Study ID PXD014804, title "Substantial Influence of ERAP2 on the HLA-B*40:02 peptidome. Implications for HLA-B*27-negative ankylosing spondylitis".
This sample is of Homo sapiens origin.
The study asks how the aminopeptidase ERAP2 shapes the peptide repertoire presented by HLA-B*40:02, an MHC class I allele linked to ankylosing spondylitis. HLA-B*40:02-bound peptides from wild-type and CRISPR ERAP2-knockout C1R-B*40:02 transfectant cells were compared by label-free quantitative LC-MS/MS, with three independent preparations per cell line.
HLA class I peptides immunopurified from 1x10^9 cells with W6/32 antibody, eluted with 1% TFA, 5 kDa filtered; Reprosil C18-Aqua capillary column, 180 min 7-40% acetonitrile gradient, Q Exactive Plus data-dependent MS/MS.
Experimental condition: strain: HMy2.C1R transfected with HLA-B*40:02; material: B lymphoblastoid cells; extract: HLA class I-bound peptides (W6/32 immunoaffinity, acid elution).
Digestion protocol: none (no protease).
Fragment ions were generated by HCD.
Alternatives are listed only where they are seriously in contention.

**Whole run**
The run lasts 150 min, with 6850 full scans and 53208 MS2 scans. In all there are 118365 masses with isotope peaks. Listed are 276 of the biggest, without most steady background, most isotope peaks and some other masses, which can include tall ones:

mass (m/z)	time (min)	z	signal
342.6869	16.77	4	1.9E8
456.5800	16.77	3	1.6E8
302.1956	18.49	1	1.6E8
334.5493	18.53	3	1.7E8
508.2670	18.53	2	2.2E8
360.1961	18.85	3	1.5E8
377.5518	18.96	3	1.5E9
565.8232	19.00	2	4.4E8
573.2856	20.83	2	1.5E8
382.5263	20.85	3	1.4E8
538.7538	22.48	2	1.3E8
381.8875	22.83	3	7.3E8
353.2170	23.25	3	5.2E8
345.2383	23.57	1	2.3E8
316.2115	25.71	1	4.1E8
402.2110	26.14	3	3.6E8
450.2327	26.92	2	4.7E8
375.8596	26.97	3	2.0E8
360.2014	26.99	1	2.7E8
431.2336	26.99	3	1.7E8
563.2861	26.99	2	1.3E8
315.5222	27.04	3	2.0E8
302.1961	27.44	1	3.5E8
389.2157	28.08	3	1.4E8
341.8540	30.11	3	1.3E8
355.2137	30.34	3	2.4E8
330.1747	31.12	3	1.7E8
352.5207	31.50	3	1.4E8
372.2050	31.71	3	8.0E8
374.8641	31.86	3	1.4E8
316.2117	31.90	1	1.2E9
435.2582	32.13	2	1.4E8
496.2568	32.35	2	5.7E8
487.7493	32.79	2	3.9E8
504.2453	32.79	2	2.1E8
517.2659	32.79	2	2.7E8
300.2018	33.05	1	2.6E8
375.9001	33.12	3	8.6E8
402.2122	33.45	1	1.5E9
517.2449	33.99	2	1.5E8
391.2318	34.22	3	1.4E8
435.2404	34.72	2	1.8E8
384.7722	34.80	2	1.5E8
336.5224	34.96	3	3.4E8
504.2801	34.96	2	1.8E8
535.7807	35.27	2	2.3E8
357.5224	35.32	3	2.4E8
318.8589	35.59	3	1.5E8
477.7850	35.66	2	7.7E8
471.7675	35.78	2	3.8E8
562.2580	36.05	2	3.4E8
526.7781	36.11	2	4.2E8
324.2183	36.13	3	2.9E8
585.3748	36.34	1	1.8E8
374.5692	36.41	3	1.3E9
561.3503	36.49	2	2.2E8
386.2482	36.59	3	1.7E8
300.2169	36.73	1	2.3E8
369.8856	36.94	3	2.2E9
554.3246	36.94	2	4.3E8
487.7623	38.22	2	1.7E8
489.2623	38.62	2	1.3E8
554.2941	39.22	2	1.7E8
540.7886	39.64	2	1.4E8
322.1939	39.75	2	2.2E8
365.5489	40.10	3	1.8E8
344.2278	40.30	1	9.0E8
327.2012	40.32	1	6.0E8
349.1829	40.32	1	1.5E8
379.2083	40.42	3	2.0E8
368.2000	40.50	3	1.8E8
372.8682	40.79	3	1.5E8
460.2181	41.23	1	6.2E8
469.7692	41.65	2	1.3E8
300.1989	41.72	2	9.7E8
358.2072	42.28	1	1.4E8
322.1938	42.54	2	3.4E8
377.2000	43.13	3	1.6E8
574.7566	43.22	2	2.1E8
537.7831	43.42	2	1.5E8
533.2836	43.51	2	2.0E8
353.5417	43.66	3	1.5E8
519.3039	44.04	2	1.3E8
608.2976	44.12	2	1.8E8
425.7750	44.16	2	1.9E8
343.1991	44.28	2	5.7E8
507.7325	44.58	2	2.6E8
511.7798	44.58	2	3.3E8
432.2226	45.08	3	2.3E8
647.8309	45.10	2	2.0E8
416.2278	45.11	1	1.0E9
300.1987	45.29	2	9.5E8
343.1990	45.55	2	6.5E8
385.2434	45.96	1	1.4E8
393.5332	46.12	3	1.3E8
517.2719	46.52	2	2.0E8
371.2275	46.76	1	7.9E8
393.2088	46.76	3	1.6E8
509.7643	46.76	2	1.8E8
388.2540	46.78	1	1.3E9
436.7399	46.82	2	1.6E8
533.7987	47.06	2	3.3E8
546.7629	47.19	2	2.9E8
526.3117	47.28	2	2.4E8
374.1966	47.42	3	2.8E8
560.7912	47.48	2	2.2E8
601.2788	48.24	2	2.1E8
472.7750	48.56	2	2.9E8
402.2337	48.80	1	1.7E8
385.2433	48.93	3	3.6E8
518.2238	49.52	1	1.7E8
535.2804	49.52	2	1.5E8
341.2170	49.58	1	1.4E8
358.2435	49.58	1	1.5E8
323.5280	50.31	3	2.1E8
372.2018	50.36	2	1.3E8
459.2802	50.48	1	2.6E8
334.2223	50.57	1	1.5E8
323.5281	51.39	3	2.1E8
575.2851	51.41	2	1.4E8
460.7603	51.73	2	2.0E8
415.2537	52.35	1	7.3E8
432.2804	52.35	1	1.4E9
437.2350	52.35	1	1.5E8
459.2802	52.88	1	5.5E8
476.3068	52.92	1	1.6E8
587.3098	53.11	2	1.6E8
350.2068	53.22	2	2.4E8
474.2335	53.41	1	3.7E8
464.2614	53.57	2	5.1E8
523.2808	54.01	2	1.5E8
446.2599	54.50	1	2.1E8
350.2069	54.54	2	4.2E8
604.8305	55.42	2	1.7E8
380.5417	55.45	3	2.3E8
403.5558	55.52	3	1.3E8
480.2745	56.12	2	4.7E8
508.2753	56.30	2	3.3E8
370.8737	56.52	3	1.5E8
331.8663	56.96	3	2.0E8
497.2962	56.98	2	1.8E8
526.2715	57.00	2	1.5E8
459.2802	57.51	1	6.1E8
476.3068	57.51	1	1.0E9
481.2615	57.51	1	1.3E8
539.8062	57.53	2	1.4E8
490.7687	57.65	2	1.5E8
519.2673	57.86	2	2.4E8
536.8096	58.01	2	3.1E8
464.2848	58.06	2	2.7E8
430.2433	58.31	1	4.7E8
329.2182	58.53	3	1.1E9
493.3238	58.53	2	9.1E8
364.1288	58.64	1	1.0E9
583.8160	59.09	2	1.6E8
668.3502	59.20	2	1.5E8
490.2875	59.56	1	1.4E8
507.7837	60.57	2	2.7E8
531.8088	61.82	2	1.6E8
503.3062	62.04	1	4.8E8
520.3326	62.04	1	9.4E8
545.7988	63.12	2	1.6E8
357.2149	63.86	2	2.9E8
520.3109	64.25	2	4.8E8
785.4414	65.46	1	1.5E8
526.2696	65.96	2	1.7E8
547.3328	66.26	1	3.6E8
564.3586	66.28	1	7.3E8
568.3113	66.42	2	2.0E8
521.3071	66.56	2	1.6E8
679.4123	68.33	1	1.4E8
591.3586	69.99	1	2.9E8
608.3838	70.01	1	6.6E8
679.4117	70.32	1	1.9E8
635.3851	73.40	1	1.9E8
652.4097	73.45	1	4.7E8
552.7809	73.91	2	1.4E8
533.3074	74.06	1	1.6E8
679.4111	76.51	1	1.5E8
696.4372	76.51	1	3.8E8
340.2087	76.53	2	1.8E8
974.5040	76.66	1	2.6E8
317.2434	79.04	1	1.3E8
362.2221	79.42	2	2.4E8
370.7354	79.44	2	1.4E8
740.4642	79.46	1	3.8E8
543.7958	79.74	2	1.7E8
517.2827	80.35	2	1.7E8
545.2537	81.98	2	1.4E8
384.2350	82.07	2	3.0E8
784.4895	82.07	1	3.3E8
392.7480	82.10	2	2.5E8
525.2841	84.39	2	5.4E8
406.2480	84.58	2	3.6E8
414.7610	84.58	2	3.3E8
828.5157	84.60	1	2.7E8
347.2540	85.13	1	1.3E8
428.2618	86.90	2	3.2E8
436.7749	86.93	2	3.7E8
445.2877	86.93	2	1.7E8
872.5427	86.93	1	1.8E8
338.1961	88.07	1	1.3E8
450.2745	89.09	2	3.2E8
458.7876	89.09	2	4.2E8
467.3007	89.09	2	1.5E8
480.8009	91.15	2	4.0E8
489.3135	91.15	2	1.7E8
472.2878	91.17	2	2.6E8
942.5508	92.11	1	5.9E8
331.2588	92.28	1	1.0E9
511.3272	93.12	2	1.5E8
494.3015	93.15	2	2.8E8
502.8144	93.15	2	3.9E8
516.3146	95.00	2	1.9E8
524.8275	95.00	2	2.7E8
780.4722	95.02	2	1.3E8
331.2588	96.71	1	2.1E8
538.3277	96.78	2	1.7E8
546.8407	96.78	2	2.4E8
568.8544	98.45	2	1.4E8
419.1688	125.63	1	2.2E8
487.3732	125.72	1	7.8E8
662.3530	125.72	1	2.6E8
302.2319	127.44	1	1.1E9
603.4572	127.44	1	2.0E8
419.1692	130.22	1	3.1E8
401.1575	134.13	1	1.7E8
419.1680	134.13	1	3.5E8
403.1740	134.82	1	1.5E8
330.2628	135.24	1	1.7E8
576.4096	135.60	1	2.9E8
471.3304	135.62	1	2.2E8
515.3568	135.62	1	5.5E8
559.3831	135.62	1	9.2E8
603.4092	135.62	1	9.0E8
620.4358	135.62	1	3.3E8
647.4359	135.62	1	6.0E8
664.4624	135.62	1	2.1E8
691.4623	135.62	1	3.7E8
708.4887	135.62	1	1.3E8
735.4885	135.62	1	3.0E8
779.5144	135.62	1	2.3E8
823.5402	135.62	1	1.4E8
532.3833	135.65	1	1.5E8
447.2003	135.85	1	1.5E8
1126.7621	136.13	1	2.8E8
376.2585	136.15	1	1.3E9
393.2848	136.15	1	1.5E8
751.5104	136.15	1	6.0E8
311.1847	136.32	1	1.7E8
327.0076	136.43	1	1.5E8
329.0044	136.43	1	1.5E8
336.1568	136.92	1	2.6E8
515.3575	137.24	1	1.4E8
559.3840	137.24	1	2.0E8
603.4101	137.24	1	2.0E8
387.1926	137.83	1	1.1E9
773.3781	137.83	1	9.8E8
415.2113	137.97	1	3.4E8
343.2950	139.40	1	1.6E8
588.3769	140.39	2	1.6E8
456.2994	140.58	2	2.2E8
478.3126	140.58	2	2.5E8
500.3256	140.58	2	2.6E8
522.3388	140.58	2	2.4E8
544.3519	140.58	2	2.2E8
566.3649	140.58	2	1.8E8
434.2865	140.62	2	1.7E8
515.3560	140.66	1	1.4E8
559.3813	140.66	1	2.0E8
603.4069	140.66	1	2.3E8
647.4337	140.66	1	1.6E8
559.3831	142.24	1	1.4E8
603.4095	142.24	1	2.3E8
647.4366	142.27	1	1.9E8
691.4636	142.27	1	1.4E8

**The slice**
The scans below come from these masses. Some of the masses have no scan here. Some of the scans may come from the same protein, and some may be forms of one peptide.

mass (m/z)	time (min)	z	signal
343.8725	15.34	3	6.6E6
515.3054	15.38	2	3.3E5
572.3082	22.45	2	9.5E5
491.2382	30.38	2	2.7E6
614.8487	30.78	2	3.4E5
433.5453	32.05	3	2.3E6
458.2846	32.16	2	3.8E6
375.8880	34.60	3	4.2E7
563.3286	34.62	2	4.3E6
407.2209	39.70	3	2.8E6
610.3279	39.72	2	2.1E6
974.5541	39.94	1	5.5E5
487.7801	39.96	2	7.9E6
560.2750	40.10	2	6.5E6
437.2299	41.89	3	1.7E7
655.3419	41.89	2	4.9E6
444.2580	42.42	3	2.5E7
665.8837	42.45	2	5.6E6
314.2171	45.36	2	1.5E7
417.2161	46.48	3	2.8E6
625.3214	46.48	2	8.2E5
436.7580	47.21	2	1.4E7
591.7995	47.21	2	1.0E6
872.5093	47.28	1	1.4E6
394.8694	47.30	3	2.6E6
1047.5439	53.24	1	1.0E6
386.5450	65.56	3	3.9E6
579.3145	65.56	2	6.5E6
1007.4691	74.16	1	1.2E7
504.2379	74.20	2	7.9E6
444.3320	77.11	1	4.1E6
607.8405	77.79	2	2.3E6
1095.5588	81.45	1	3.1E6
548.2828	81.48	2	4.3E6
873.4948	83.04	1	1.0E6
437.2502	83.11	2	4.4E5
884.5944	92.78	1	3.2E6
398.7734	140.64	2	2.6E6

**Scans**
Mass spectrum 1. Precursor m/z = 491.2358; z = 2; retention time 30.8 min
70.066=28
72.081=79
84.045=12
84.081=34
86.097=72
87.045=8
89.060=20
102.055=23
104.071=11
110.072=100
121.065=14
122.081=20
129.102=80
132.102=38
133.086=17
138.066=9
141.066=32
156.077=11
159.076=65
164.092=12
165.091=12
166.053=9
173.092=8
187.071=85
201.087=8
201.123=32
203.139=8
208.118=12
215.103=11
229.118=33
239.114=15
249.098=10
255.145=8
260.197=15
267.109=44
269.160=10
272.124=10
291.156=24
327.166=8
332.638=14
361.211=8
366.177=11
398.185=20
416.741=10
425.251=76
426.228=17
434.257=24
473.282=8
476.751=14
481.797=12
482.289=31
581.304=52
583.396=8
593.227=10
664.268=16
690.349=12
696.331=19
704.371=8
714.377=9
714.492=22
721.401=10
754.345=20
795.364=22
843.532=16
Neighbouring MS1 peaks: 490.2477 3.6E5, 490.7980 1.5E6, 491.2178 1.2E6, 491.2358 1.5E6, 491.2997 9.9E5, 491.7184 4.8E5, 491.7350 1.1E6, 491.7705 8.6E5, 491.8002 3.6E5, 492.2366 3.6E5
Top candidate: GEVDPTQVH
Confidence: 85%
Close rivals: none of these [15%]
From: Tubulin gamma-2 chain (TUBG2, Q9NRH3) (or a close relative)
Annotation:
- 70.066: P immonium
- 72.081: V immonium
- 84.045: E-H2O immonium
- 102.055: E immonium
- 110.072: H immonium
- 138.066: y1-H2O+
- 156.077: y1+
- 159.076: a2+
- 187.071: b2+
- 255.145: y2+
- 291.156: y5++
- 327.166: int(PTQ)
- 366.177: y3-NH3+
- 581.304: y5+
- 696.331: y6+

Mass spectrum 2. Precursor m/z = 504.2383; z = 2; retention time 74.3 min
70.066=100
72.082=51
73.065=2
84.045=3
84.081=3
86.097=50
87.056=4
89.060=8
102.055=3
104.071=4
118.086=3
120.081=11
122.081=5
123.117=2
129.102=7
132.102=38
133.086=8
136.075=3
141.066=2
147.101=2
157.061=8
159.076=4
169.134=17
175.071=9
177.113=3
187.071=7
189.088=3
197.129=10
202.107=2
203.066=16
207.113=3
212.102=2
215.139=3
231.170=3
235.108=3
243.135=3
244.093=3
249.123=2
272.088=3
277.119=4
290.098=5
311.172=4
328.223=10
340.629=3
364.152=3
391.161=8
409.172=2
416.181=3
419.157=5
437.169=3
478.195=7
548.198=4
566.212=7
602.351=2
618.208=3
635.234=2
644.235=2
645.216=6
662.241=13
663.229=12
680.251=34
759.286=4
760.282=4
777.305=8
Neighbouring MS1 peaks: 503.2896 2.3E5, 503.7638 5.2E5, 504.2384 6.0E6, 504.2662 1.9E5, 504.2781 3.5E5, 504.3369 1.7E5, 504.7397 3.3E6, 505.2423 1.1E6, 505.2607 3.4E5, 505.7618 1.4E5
Top candidate: SDSFENPVL
Confidence: 99%
From: X-ray repair cross-complementing protein 6 (XRCC6, P12956)
Annotation:
- 70.066: P immonium
- 72.082: V immonium
- 84.045: E-H2O immonium
- 86.097: L/I immonium
- 87.056: N immonium
- 102.055: E immonium
- 120.081: F immonium
- 132.102: y1+
- 169.134: int(PV-CO)
- 175.071: a2+
- 197.129: int(PV)
- 203.066: b2+
- 207.113: int(SF-CO)
- 212.102: int(NP)
- 231.170: y2+
- 235.108: int(SF)
- 244.093: int(EN)
- 249.123: int(FE-CO)
- 272.088: b3-H2O+
- 277.119: int(FE)
- 290.098: b3+
- 311.172: int(NPV)
- 328.223: y3+
- 364.152: int(SFE)
- 391.161: int(FEN)
- 409.172: a4+
- 419.157: b4-H2O+
- 437.169: b4+
- 478.195: int(SFEN)
- 548.198: b5-H2O+
- 566.212: b5+
- 662.241: b6-H2O+
- 663.229: b6-NH3+
- 680.251: b6+
- 760.282: b7-NH3+
- 777.305: b7+

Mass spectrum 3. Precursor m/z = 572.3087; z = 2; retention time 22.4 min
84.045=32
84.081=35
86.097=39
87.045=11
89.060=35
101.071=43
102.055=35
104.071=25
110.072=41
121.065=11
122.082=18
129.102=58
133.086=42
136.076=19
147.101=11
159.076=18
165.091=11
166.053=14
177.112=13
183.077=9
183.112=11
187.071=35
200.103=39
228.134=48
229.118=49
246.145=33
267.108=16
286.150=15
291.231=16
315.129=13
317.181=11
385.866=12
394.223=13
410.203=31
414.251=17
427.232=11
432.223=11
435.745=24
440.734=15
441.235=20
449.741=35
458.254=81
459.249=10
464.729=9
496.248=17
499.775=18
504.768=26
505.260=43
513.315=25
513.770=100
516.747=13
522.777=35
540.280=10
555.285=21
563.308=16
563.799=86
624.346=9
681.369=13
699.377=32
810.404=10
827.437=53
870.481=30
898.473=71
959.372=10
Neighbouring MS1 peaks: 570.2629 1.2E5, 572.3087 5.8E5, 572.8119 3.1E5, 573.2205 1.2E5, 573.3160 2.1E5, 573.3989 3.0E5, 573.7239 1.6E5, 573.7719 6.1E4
Top candidate: REKVGEQAQV
Confidence: 99%
From: Clathrin heavy chain 1 (CLTC, Q00610) (or a close relative)
Annotation:
- 84.045: E-H2O immonium
- 84.081: K-NH3 immonium
- 101.071: Q immonium
- 102.055: E immonium
- 228.134: y2-H2O+
- 229.118: y2-NH3+
- 246.145: y2+
- 286.150: b2+
- 315.129: int(GEQ)
- 317.181: y3+
- 414.251: b3+
- 427.232: y4-H2O+
- 440.734: b8-H2O++
- 449.741: b8++
- 504.768: b9-H2O++
- 505.260: b9-NH3++
- 513.315: b4+
- 513.770: b9++
- 563.308: parent-H2O++
- 563.799: parent-NH3++
- 681.369: b6-H2O+
- 699.377: b6+
- 810.404: b7-NH3+
- 827.437: b7+
- 870.481: a8+
- 898.473: b8+

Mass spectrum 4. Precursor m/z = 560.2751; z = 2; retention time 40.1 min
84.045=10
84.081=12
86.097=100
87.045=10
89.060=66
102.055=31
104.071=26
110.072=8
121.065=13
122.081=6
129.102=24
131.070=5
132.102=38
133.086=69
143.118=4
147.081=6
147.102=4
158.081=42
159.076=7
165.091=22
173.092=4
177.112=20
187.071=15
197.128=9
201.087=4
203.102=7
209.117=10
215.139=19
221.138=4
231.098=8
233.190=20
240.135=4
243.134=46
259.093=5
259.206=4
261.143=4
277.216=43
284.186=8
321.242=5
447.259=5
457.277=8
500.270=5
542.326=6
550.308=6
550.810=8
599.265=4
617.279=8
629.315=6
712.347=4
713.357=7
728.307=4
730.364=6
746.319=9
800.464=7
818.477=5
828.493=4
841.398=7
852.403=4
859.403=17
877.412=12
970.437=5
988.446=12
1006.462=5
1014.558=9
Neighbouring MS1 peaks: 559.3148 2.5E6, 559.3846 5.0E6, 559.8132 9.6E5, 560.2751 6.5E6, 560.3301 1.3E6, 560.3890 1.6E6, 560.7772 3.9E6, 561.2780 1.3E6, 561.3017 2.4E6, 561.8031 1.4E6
Top candidate: LEKEETEEL
Confidence: 99%
From: X-ray repair cross-complementing protein 6 (XRCC6, P12956)
Annotation:
- 84.045: E-H2O immonium
- 84.081: K-NH3 immonium
- 86.097: L/I immonium
- 102.055: E immonium
- 132.102: y1+
- 215.139: a2+
- 243.134: b2+
- 261.143: y2+
- 500.270: b4+
- 629.315: b5+
- 712.347: b6-H2O+
- 730.364: b6+
- 841.398: b7-H2O+
- 859.403: b7+
- 877.412: y7+
- 970.437: b8-H2O+
- 988.446: b8+
- 1006.462: y8+

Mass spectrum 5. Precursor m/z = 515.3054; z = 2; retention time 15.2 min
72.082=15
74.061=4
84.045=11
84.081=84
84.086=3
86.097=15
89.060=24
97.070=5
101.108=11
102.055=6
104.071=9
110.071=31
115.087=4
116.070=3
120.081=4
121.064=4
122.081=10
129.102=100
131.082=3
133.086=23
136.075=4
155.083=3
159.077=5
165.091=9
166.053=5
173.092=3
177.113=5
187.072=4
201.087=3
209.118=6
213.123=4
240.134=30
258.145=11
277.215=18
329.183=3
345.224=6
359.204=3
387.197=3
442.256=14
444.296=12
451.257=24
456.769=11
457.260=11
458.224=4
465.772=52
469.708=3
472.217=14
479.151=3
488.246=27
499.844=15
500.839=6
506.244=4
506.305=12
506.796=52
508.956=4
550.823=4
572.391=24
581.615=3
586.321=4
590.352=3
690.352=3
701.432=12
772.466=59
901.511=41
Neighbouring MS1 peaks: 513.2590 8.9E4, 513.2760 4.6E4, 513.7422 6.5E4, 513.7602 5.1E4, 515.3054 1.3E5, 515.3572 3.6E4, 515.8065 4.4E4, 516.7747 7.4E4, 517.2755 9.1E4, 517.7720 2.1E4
Top candidate: KEAEKVARV
Confidence: 99%
From: Farnesyl pyrophosphate synthase (FDPS, P14324)
Annotation:
- 72.082: V immonium
- 84.045: E-H2O immonium
- 84.081: K-NH3 immonium
- 101.108: a1+
- 102.055: E immonium
- 240.134: b2-H2O+
- 258.145: b2+
- 329.183: b3+
- 345.224: y3+
- 442.256: y8-H2O++
- 444.296: y4+
- 451.257: y8++
- 456.769: b8++
- 458.224: b4+
- 506.305: parent-H2O++
- 506.796: parent-NH3++
- 572.391: y5+
- 586.321: b5+
- 701.432: y6+
- 772.466: y7+
- 901.511: y8+

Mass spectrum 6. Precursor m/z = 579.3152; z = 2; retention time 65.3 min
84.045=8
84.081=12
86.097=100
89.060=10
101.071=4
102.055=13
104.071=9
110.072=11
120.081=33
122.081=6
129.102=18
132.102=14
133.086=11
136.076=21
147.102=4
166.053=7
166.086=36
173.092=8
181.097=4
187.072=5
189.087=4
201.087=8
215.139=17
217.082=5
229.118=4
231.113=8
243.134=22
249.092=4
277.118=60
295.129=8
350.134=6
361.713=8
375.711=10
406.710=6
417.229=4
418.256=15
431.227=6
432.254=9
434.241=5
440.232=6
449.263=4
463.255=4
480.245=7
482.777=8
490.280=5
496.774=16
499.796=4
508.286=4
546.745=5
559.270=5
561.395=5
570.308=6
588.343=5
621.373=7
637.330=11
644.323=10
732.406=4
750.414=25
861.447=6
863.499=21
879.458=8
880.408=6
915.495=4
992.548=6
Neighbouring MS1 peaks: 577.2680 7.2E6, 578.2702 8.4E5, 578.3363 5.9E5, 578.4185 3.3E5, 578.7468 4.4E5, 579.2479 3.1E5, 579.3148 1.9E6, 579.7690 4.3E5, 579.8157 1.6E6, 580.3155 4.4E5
Top candidate: LEKHELIEF
Confidence: 99%
From: Clathrin heavy chain 1 (CLTC, Q00610)
Annotation:
- 84.045: E-H2O immonium
- 84.081: K-NH3 immonium
- 86.097: L/I immonium
- 102.055: E immonium
- 110.072: H immonium
- 120.081: F immonium
- 166.086: y1+
- 215.139: a2+
- 243.134: b2+
- 277.118: y2-H2O+
- 295.129: y2+
- 375.711: b6++
- 432.254: b7++
- 490.280: b4-H2O+
- 496.774: b8++
- 508.286: b4+
- 570.308: parent-H2O++
- 637.330: b5+
- 732.406: b6-H2O+
- 750.414: b6+
- 863.499: b7+
- 915.495: y7+
- 992.548: b8+

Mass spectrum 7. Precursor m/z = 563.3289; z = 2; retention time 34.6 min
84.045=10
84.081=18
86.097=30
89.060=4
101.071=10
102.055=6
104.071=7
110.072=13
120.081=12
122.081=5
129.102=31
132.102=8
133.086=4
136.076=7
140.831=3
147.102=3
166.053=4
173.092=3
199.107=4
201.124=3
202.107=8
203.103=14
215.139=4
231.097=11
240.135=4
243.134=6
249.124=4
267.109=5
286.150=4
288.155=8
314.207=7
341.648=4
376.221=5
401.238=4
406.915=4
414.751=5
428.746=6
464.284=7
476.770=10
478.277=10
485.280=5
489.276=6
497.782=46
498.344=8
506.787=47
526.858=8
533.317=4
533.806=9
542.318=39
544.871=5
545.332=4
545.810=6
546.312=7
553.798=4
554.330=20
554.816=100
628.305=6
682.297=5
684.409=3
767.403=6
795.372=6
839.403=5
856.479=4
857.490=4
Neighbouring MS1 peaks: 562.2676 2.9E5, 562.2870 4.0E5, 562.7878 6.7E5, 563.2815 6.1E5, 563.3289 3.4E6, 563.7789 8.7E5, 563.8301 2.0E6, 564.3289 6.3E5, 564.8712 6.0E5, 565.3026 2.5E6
Top candidate: RERGEPIRL
Confidence: 95%
From: Pre-mRNA-splicing factor 18 (PRPF18, Q99633)
Annotation:
- 84.045: E-H2O immonium
- 86.097: L/I immonium
- 102.055: E immonium
- 132.102: y1+
- 286.150: b2+
- 476.770: y8-NH3++
- 485.280: y8++
- 489.276: b8-NH3++
- 497.782: b8++
- 498.344: y4+
- 554.330: parent-H2O++
- 554.816: parent-NH3++
- 628.305: b5+
- 684.409: y6+

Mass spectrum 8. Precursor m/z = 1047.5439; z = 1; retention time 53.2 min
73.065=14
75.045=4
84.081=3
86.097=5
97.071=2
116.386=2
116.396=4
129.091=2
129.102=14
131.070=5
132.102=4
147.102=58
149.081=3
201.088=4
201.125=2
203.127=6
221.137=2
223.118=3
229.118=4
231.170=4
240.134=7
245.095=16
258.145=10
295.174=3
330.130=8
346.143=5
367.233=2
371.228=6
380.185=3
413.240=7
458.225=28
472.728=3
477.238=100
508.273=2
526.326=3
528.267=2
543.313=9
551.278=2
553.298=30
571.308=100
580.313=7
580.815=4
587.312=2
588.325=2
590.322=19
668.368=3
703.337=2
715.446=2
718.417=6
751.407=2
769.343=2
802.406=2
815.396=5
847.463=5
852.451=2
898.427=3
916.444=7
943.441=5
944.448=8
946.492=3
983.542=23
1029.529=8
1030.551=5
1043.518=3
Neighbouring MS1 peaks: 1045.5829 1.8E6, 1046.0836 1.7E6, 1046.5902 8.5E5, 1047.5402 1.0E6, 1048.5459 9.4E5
Top candidate: AEEKLPM(ox)TL
Confidence: 99%
From: Pre-mRNA-splicing factor 18 (PRPF18, Q99633)
Annotation:
- 84.081: K-NH3 immonium
- 86.097: L/I immonium
- 132.102: y1+
- 201.088: b2+
- 240.134: int(EK-H2O)
- 245.095: int(PM(ox))
- 258.145: int(EK)
- 330.130: b3+
- 346.143: int(PM(ox)T)
- 371.228: int(EKL)
- 380.185: y3+
- 413.240: y4-CH4SO+
- 458.225: b4+
- 477.238: y4+
- 526.326: y5-CH4SO+
- 543.313: a5+
- 553.298: b5-H2O+
- 571.308: b5+
- 590.322: y5+
- 668.368: b6+
- 718.417: y6+
- 815.396: b7+
- 847.463: y7+
- 852.451: b8-CH4SO+
- 898.427: b8-H2O+
- 916.444: b8+
- 983.542: parent-CH4SO+
- 1029.529: parent-H2O+

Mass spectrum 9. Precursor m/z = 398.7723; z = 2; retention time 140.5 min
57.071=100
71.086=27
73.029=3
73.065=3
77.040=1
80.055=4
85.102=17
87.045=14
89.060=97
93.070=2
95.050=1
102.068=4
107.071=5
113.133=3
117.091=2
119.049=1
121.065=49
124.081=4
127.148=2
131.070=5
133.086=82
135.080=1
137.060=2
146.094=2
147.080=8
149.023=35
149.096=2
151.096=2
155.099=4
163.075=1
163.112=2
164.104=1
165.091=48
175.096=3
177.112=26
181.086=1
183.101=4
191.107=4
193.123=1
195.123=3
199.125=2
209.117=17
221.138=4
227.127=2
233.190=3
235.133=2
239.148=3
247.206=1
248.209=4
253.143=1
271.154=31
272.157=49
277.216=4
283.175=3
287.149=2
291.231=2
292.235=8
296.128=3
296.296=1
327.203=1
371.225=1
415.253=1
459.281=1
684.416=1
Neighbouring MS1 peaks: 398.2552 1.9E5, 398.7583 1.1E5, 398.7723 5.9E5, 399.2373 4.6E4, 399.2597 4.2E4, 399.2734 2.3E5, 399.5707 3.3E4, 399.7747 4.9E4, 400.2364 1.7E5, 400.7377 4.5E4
Top candidate: no peptide assigned

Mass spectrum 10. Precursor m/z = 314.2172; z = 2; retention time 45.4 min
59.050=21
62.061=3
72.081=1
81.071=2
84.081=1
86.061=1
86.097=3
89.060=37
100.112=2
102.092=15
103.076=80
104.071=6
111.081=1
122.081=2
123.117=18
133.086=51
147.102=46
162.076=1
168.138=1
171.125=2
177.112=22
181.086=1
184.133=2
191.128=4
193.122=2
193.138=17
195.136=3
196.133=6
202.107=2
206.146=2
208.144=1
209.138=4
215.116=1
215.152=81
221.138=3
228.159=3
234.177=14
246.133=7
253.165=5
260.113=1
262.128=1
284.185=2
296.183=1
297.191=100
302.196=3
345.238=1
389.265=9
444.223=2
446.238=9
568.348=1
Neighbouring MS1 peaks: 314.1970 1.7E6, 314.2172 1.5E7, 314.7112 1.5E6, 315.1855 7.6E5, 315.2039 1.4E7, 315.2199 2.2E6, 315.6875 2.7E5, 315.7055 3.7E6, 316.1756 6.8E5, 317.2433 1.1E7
Top candidate: no reliable match

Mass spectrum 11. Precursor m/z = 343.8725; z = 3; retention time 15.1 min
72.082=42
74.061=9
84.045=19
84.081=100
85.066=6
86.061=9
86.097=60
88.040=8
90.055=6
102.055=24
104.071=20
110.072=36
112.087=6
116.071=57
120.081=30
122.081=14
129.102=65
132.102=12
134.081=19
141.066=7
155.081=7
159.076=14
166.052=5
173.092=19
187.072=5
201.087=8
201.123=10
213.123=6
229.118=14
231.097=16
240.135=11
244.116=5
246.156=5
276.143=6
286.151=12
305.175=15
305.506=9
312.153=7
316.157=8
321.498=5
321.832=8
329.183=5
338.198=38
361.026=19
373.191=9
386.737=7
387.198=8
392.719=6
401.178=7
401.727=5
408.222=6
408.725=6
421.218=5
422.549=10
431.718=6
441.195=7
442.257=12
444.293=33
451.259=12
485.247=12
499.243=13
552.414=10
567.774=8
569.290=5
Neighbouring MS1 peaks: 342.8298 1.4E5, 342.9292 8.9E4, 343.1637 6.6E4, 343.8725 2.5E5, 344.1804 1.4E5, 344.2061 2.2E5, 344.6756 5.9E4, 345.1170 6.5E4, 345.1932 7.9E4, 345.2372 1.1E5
Same neutral mass as scan 5, in a different charge state and at about the same time. Shared peaks include scan 5's b3+, y4+ and y8++.
Top candidate: KEAEKVARV
Confidence: 99%
From: Farnesyl pyrophosphate synthase (FDPS, P14324)
Annotation:
- 72.082: V immonium
- 84.045: E-H2O immonium
- 84.081: K-NH3 immonium
- 102.055: E immonium
- 112.087: R-NH3 immonium
- 240.135: b2-H2O+
- 312.153: b3-NH3+
- 329.183: b3+
- 338.198: parent-NH3+++
- 386.737: y7++
- 441.195: b4-NH3+
- 442.257: y8-H2O++
- 444.293: y4+
- 451.259: y8++
- 569.290: b5-NH3+

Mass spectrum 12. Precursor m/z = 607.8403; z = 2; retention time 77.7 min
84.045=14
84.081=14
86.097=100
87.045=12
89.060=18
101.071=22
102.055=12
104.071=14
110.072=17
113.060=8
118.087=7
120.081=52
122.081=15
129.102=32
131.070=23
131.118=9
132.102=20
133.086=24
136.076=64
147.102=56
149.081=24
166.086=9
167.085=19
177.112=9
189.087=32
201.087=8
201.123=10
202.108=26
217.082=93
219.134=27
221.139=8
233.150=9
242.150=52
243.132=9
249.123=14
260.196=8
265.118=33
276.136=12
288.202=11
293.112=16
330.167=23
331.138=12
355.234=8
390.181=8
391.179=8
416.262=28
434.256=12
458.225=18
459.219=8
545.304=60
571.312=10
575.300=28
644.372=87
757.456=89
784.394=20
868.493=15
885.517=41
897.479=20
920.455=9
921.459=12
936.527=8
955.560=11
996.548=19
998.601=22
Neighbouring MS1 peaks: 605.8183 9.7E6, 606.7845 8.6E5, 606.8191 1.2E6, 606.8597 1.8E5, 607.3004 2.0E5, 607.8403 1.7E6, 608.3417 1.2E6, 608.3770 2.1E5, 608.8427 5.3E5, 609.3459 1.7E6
Top candidate: SELQLVEQRI
Confidence: 99%
From: Adenine phosphoribosyltransferase (APRT, P07741)
Annotation:
- 84.045: E-H2O immonium
- 86.097: L/I immonium
- 101.071: Q immonium
- 102.055: E immonium
- 132.102: y1+
- 189.087: a2+
- 217.082: b2+
- 242.150: int(LQ)
- 243.132: int(EL)
- 288.202: y2+
- 330.167: b3+
- 355.234: int(LQL)
- 416.262: y3+
- 434.256: y7-H2O++
- 458.225: b4+
- 545.304: y4+
- 571.312: b5+
- 644.372: y5+
- 757.456: y6+
- 868.493: y7-NH3+
- 885.517: y7+
- 998.601: y8+

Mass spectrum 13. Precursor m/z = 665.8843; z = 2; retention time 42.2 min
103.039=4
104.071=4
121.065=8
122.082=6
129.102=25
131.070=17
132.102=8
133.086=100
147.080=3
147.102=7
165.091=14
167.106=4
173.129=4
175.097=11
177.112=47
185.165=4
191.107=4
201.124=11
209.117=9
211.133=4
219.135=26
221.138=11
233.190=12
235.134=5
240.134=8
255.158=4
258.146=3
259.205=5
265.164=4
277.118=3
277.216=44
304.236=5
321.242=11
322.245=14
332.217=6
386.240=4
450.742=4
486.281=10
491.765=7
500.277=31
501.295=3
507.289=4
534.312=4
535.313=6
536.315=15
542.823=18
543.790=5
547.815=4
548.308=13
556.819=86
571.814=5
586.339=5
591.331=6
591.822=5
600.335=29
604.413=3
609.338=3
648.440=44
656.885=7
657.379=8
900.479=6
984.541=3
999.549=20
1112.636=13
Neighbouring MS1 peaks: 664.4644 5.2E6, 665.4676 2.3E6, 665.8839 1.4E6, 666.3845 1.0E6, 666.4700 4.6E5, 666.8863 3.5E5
Top candidate: KEKKEEQVISL
Confidence: 99%
From: Small ribosomal subunit protein uS11 (RPS14, P62263)
Annotation:
- 132.102: y1+
- 201.124: y2-H2O+
- 219.135: y2+
- 240.134: b2-H2O+
- 258.146: b2+
- 332.217: y3+
- 386.240: b3+
- 450.742: b7++
- 491.765: b8-NH3++
- 500.277: b8++
- 547.815: b9-H2O++
- 548.308: b9-NH3++
- 556.819: b9++
- 591.331: b10-H2O++
- 591.822: b10-NH3++
- 600.335: b10++
- 900.479: b7+
- 999.549: b8+
- 1112.636: b9+

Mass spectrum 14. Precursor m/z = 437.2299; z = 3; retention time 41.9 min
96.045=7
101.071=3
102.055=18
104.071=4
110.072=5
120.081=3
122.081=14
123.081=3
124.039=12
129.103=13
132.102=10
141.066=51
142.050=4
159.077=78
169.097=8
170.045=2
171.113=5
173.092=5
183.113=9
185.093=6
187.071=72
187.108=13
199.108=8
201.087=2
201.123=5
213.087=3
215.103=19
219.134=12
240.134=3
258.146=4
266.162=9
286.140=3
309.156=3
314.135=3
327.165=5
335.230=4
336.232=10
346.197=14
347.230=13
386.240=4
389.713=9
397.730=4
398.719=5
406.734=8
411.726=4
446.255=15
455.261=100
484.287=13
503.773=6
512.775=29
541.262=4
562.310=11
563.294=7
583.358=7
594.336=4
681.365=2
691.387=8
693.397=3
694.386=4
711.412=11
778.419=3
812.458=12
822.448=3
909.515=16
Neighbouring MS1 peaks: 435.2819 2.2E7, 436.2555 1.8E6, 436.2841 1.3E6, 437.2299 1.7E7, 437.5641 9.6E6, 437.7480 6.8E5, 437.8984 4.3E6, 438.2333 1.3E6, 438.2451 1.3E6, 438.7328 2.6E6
Against scan 1, the neutral mass is about 328.21 Da heavier. Shared peaks include scan 1's b2+. Moved by the same mass, divided by the ion's charge: scan 1's y1+ to 484.287 (y4+ here), y2+ to 583.358 (y5+ here), y5+ to 909.515 (y8+ here), y5++ to 455.261 (y8++ here).
Top candidate: GEVDPTQVHKSL
Confidence: 99%
From: Tubulin gamma-2 chain (TUBG2, Q9NRH3) (or a close relative)
Annotation:
- 101.071: Q immonium
- 102.055: E immonium
- 110.072: H immonium
- 132.102: y1+
- 159.077: a2+
- 171.113: int(PT-CO)
- 185.093: int(DP-CO)
- 187.071: b2+
- 187.108: int(VD-CO)
- 199.108: int(PT)
- 201.123: y2-H2O+
- 213.087: int(DP)
- 215.103: int(VD)
- 219.134: y2+
- 258.146: a3+
- 266.162: int(HK)
- 286.140: b3+
- 309.156: int(PTQ-H2O)
- 314.135: int(DPT)
- 327.165: int(PTQ)
- 347.230: y3+
- 397.730: y7-H2O++
- 406.734: y7++
- 446.255: y8-H2O++
- 455.261: y8++
- 484.287: y4+
- 503.773: y9-H2O++
- 512.775: y9++
- 562.310: y10++
- 563.294: int(PTQVH)
- 583.358: y5+
- 691.387: int(PTQVHK)
- 693.397: y6-H2O+
- 694.386: y6-NH3+
- 711.412: y6+
- 812.458: y7+
- 909.515: y8+

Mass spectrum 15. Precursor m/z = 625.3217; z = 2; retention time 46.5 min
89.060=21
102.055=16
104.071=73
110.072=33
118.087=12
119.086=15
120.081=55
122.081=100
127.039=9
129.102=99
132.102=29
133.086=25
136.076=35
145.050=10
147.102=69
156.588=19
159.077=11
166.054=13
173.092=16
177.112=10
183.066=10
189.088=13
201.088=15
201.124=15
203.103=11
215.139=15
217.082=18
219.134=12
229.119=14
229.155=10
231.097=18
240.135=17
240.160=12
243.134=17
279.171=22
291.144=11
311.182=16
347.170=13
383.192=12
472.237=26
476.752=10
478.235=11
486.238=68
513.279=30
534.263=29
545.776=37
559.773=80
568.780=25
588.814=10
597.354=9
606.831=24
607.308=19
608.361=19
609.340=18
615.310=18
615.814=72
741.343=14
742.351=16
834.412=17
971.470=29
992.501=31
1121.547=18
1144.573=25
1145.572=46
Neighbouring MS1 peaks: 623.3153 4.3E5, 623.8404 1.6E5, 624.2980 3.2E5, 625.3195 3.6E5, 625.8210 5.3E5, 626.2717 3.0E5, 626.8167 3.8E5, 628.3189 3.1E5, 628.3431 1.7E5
Top candidate: KEYDRAAHFL
Confidence: 99%
From: Cell division cycle protein 23 homolog (CDC23, Q9UJX2)
Annotation:
- 102.055: E immonium
- 110.072: H immonium
- 120.081: F immonium
- 132.102: y1+
- 136.076: Y immonium
- 240.135: b2-H2O+
- 279.171: y2+
- 486.238: b8++
- 559.773: b9++
- 834.412: b7+
- 971.470: b8+
- 992.501: y8+
- 1121.547: y9+

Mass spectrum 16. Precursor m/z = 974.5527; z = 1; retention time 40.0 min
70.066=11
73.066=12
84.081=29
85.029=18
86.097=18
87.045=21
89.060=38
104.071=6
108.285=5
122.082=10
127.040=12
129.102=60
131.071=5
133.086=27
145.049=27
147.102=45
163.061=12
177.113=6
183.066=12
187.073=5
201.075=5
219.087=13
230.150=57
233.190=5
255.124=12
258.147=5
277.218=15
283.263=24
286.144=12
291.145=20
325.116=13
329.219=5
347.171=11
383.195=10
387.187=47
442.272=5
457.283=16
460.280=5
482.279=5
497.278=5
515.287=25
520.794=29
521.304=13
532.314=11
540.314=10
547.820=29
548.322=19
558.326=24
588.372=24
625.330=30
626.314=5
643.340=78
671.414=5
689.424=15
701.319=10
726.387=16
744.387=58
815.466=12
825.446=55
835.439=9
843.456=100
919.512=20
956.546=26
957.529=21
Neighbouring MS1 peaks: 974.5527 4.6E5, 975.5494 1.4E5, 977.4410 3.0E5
Top candidate: GEVTKQTVL
Confidence: 99%
From: GON-4-like protein (GON4L, Q3T8J9)
Annotation:
- 84.081: K-NH3 immonium
- 86.097: L/I immonium
- 187.073: b2+
- 230.150: int(TK)
- 258.147: a3+
- 286.144: b3+
- 329.219: int(VTK)
- 387.187: b4+
- 442.272: y4-H2O+
- 460.280: y4+
- 497.278: b5-H2O+
- 515.287: b5+
- 588.372: y5+
- 625.330: b6-H2O+
- 626.314: b6-NH3+
- 643.340: b6+
- 671.414: y6-H2O+
- 689.424: y6+
- 726.387: b7-H2O+
- 744.387: b7+
- 815.466: a8+
- 825.446: b8-H2O+
- 843.456: b8+
- 956.546: parent-H2O+
- 957.529: parent-NH3+

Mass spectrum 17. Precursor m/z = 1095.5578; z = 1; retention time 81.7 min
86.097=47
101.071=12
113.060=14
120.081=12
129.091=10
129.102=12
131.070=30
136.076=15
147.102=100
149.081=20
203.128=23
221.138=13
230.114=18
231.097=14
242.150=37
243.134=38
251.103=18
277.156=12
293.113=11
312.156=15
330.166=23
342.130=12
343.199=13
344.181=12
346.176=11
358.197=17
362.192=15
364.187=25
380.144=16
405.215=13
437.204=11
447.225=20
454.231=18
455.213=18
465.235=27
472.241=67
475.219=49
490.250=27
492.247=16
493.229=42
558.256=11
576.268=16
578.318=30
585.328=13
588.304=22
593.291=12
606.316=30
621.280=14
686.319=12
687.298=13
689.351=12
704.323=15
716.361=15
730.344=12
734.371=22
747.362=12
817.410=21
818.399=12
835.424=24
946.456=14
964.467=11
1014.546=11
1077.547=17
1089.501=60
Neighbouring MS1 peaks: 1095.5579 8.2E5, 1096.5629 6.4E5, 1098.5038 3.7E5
Top candidate: LESYLQTEL
Confidence: 99%
From: Centromere/kinetochore protein zw10 homolog (ZW10, O43264)
Annotation:
- 86.097: L/I immonium
- 101.071: Q immonium
- 136.076: Y immonium
- 243.134: b2+
- 330.166: b3+
- 343.199: int(LQT)
- 344.181: y3-H2O+
- 346.176: int(SYL-H2O)
- 362.192: y3+
- 364.187: int(SYL)
- 380.144: int(ESY)
- 405.215: int(YLQ)
- 465.235: a4+
- 472.241: y4-H2O+
- 475.219: b4-H2O+
- 490.250: y4+
- 492.247: int(SYLQ)
- 493.229: b4+
- 578.318: a5+
- 585.328: y5-H2O+
- 588.304: b5-H2O+
- 606.316: b5+
- 716.361: b6-H2O+
- 734.371: b6+
- 817.410: b7-H2O+
- 818.399: b7-NH3+
- 835.424: b7+
- 946.456: b8-H2O+
- 964.467: b8+
- 1077.547: parent-H2O+

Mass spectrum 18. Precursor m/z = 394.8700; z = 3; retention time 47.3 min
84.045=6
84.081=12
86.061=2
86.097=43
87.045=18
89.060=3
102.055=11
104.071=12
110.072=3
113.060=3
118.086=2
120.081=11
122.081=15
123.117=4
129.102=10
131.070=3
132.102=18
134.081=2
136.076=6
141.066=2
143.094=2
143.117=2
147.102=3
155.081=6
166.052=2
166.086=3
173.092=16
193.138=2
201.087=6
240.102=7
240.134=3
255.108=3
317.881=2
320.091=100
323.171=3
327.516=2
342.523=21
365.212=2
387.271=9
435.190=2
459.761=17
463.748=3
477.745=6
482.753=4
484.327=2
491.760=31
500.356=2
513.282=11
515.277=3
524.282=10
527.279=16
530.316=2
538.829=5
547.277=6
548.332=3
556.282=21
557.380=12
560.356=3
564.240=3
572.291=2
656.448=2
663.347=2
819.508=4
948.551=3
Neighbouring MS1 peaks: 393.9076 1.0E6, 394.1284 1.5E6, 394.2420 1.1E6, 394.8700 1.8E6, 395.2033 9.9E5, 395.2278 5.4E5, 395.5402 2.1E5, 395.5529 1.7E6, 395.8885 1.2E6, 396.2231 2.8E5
Top candidate: AEYRDIRLM(ox)
Confidence: 99%
From: Proteasome activator complex subunit 1 (PSME1, Q06323)
Annotation:
- 84.045: E-H2O immonium
- 86.097: L/I immonium
- 102.055: E immonium
- 136.076: Y immonium
- 166.052: y1+
- 173.092: a2+
- 201.087: b2+
- 323.171: y5-H2O++
- 459.761: y7-CH4SO++
- 482.753: y7-H2O++
- 484.327: y4-CH4SO+
- 491.760: y7++
- 524.282: y8-CH4SO++
- 530.316: y4-H2O+
- 547.277: y8-H2O++
- 556.282: y8++
- 564.240: int(EYRD)
- 663.347: y5+

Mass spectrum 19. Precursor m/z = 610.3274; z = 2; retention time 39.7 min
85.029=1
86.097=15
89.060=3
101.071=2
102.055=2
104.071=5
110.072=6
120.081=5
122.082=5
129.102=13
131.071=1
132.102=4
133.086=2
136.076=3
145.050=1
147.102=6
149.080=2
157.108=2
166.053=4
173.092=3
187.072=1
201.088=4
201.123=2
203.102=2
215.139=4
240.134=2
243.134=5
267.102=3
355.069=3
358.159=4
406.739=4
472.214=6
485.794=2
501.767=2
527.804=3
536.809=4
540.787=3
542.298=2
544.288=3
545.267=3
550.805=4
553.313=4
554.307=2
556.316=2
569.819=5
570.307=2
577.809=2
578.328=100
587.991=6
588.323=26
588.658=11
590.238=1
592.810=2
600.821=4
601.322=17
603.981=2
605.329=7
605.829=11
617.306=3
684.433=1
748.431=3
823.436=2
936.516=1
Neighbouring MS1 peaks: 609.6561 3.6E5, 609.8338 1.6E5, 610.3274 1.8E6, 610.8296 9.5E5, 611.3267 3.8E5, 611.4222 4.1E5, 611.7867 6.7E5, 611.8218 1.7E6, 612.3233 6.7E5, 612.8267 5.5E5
Top candidate: READRVILTM(ox)
Confidence: 90%
From: GON-4-like protein (GON4L, Q3T8J9)
Annotation:
- 86.097: L/I immonium
- 102.055: E immonium
- 166.053: y1+
- 203.102: y2-CH4SO+
- 267.102: y2+
- 472.214: b4+
- 527.804: b9++
- 578.328: parent-CH4SO++
- 601.322: parent-H2O++
- 748.431: y6+
- 823.436: b7-NH3+
- 936.516: b8-NH3+

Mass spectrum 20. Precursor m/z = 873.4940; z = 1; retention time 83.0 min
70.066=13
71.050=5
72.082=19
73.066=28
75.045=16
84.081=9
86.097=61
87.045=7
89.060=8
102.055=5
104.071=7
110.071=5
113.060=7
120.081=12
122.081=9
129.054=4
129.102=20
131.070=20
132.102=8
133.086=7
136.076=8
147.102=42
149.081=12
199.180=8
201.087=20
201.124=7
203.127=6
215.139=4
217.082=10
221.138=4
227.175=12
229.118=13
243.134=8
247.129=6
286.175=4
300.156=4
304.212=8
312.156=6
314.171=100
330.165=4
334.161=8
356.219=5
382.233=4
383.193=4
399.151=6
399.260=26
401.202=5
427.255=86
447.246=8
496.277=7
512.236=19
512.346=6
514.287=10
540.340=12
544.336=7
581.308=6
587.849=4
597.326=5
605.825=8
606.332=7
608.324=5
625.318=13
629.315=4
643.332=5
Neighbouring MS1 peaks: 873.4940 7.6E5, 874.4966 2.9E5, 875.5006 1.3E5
Top candidate: AELIISEV
Confidence: 85%
Close rivals: none of these [15%]
Annotation:
- 72.082: V immonium
- 86.097: L/I immonium
- 102.055: E immonium
- 201.087: b2+
- 229.118: y2-H2O+
- 247.129: y2+
- 286.175: a3+
- 312.156: int(ISE-H2O)
- 314.171: b3+
- 330.165: int(ISE)
- 334.161: y3+
- 356.219: int(ELI)
- 399.260: a4+
- 427.255: b4+
- 447.246: y4+
- 512.346: a5+
- 540.340: b5+

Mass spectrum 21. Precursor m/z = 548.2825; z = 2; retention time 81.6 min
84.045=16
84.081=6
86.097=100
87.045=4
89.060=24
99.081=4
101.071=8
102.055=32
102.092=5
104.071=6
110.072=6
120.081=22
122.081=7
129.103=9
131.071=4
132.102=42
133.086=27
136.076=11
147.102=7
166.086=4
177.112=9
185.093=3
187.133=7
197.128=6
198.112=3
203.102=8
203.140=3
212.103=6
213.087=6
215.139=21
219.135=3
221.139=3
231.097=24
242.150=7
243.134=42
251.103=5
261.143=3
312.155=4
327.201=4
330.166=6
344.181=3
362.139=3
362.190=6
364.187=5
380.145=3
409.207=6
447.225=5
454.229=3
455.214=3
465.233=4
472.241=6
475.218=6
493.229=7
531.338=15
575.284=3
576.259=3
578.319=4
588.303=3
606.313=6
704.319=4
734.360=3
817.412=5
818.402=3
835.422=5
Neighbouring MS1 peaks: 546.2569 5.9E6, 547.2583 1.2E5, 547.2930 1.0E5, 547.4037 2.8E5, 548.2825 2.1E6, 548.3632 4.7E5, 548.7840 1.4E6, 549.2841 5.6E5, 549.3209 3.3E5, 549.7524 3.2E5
The same neutral mass as scan 17, in a different charge state and at about the same time. Recurring here: that scan's b2+, b3+, b4+, b5+, b7+ and y3+.
Top candidate: LESYLQTEL
Confidence: 99%
From: Centromere/kinetochore protein zw10 homolog (ZW10, O43264)
Annotation:
- 84.045: E-H2O immonium
- 86.097: L/I immonium
- 101.071: Q immonium
- 102.055: E immonium
- 132.102: y1+
- 136.076: Y immonium
- 203.102: int(TE-CO)
- 213.087: int(TE-H2O)
- 215.139: a2+
- 231.097: int(TE)
- 242.150: int(LQ)
- 243.134: b2+
- 251.103: int(SY)
- 261.143: y2+
- 312.155: b3-H2O+
- 330.166: b3+
- 344.181: y3-H2O+
- 362.190: y3+
- 364.187: int(SYL)
- 380.145: int(ESY)
- 465.233: a4+
- 472.241: y4-H2O+
- 475.218: b4-H2O+
- 493.229: b4+
- 578.319: a5+
- 588.303: b5-H2O+
- 606.313: b5+
- 817.412: b7-H2O+
- 835.422: b7+

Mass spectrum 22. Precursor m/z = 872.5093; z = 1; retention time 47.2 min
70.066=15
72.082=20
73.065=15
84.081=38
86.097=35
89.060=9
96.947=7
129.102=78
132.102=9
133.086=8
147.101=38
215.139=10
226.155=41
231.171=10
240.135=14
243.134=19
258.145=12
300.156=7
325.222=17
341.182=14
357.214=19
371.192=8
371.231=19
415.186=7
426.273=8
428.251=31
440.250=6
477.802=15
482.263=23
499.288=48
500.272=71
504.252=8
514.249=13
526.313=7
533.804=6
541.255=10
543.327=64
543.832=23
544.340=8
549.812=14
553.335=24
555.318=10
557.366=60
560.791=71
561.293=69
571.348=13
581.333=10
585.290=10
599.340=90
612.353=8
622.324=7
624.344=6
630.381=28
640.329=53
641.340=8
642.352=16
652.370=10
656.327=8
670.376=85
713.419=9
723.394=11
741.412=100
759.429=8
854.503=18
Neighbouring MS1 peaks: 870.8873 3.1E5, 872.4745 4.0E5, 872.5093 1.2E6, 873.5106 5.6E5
Top candidate: LEKEVAAL
Confidence: 99%
From: X-ray repair cross-complementing protein 6 (XRCC6, P12956)
Annotation:
- 72.082: V immonium
- 84.081: K-NH3 immonium
- 86.097: L/I immonium
- 132.102: y1+
- 215.139: a2+
- 243.134: b2+
- 300.156: int(EVA)
- 357.214: int(KEV)
- 371.192: int(EVAA)
- 371.231: b3+
- 428.251: int(KEVA)
- 482.263: b4-H2O+
- 500.272: b4+
- 571.348: a5+
- 581.333: b5-H2O+
- 599.340: b5+
- 630.381: y6+
- 652.370: b6-H2O+
- 670.376: b6+
- 713.419: a7+
- 723.394: b7-H2O+
- 741.412: b7+
- 759.429: y7+
- 854.503: parent-H2O+

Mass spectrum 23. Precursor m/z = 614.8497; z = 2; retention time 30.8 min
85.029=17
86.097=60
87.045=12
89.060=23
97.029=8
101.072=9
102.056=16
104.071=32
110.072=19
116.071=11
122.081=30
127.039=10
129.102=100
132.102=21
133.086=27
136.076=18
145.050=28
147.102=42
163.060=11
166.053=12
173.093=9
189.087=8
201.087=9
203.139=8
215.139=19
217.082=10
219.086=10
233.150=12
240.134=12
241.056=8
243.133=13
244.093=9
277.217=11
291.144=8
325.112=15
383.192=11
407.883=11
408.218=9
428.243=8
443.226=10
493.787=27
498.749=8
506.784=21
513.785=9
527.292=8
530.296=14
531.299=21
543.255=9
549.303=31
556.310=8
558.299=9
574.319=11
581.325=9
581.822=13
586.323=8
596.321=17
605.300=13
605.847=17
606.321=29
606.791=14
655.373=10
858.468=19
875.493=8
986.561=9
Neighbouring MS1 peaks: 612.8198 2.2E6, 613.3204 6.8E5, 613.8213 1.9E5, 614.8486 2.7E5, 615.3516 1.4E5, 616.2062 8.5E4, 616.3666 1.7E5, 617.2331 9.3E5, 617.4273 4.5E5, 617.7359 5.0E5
Top candidate: LEKGQVKNEAL
Confidence: 99%
From: Cell division cycle protein 23 homolog (CDC23, Q9UJX2)
Annotation:
- 86.097: L/I immonium
- 101.072: Q immonium
- 102.056: E immonium
- 132.102: y1+
- 203.139: y2+
- 215.139: a2+
- 243.133: b2+
- 428.243: b4+
- 443.226: int(EKGQ)
- 493.787: y9++
- 513.785: b9++
- 549.303: b10++
- 556.310: b5+
- 558.299: y10++
- 574.319: y5+
- 605.847: parent-H2O++
- 655.373: b6+
- 858.468: y8+
- 986.561: y9+

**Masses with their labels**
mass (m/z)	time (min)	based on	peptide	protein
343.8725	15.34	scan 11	KEAEKVARV	FDPS
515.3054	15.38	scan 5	KEAEKVARV	FDPS
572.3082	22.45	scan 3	REKVGEQAQV	CLTC (or a close relative)
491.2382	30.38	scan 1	GEVDPTQVH	TUBG2 (or a close relative)
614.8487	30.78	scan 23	LEKGQVKNEAL	CDC23
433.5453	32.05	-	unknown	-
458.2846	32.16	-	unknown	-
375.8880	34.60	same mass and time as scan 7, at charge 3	RERGEPIRL	PRPF18
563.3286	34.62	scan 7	RERGEPIRL	PRPF18
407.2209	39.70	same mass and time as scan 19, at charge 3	READRVILTM(ox)	GON4L
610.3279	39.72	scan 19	READRVILTM(ox)	GON4L
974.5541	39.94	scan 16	GEVTKQTVL	GON4L
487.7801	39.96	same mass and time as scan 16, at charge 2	GEVTKQTVL	GON4L
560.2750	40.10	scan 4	LEKEETEEL	XRCC6
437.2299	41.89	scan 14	GEVDPTQVHKSL	TUBG2 (or a close relative)
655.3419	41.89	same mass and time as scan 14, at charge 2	GEVDPTQVHKSL	TUBG2 (or a close relative)
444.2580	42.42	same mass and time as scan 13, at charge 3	KEKKEEQVISL	RPS14
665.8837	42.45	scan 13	KEKKEEQVISL	RPS14
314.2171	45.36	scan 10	unknown	-
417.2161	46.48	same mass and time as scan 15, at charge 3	KEYDRAAHFL	CDC23
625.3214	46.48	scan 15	KEYDRAAHFL	CDC23
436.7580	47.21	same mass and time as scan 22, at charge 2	LEKEVAAL	XRCC6
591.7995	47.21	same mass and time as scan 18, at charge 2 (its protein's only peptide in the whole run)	AEYRDIRLM(ox)	PSME1 (rests on one peptide)
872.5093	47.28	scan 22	LEKEVAAL	XRCC6
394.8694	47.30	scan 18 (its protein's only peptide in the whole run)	AEYRDIRLM(ox)	PSME1 (rests on one peptide)
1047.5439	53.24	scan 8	AEEKLPM(ox)TL	PRPF18
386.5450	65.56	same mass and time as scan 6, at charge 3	LEKHELIEF	CLTC
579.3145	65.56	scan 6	LEKHELIEF	CLTC
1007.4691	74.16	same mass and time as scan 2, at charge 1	SDSFENPVL	XRCC6
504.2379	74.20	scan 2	SDSFENPVL	XRCC6
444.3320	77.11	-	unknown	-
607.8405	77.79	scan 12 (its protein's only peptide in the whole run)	SELQLVEQRI	APRT (rests on one peptide)
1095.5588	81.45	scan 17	LESYLQTEL	ZW10
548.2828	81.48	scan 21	LESYLQTEL	ZW10
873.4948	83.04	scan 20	AELIISEV	-
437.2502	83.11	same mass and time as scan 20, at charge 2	AELIISEV	-
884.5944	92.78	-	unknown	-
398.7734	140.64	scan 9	unknown	-

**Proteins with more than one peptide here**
- Scans 1 and 14: 2 peptides of Tubulin gamma-2 chain (TUBG2, Q9NRH3). These scans cover residues 326-337 of its 451 residues. Each could also come from a close relative.
- Scans 2, 4 and 22: 3 peptides of X-ray repair cross-complementing protein 6 (XRCC6, P12956). These scans cover residues 329-337, 390-397 and 475-483 of its 609 residues.
- Scans 3 and 6: 2 peptides of Clathrin heavy chain 1 (CLTC, Q00610). These scans cover residues 41-50 and 1499-1507 of its 1675 residues. 1 of the peptides could also come from a close relative.
- Scans 7 and 8: 2 peptides of Pre-mRNA-splicing factor 18 (PRPF18, Q99633). These scans cover residues 71-79 and 89-97 of its 342 residues.
- Scans 15 and 23: 2 peptides of Cell division cycle protein 23 homolog (CDC23, Q9UJX2). These scans cover residues 97-106 and 141-151 of its 597 residues.
- Scans 16 and 19: 2 peptides of GON-4-like protein (GON4L, Q3T8J9). These scans cover residues 1369-1377 and 2158-2167 of its 2241 residues.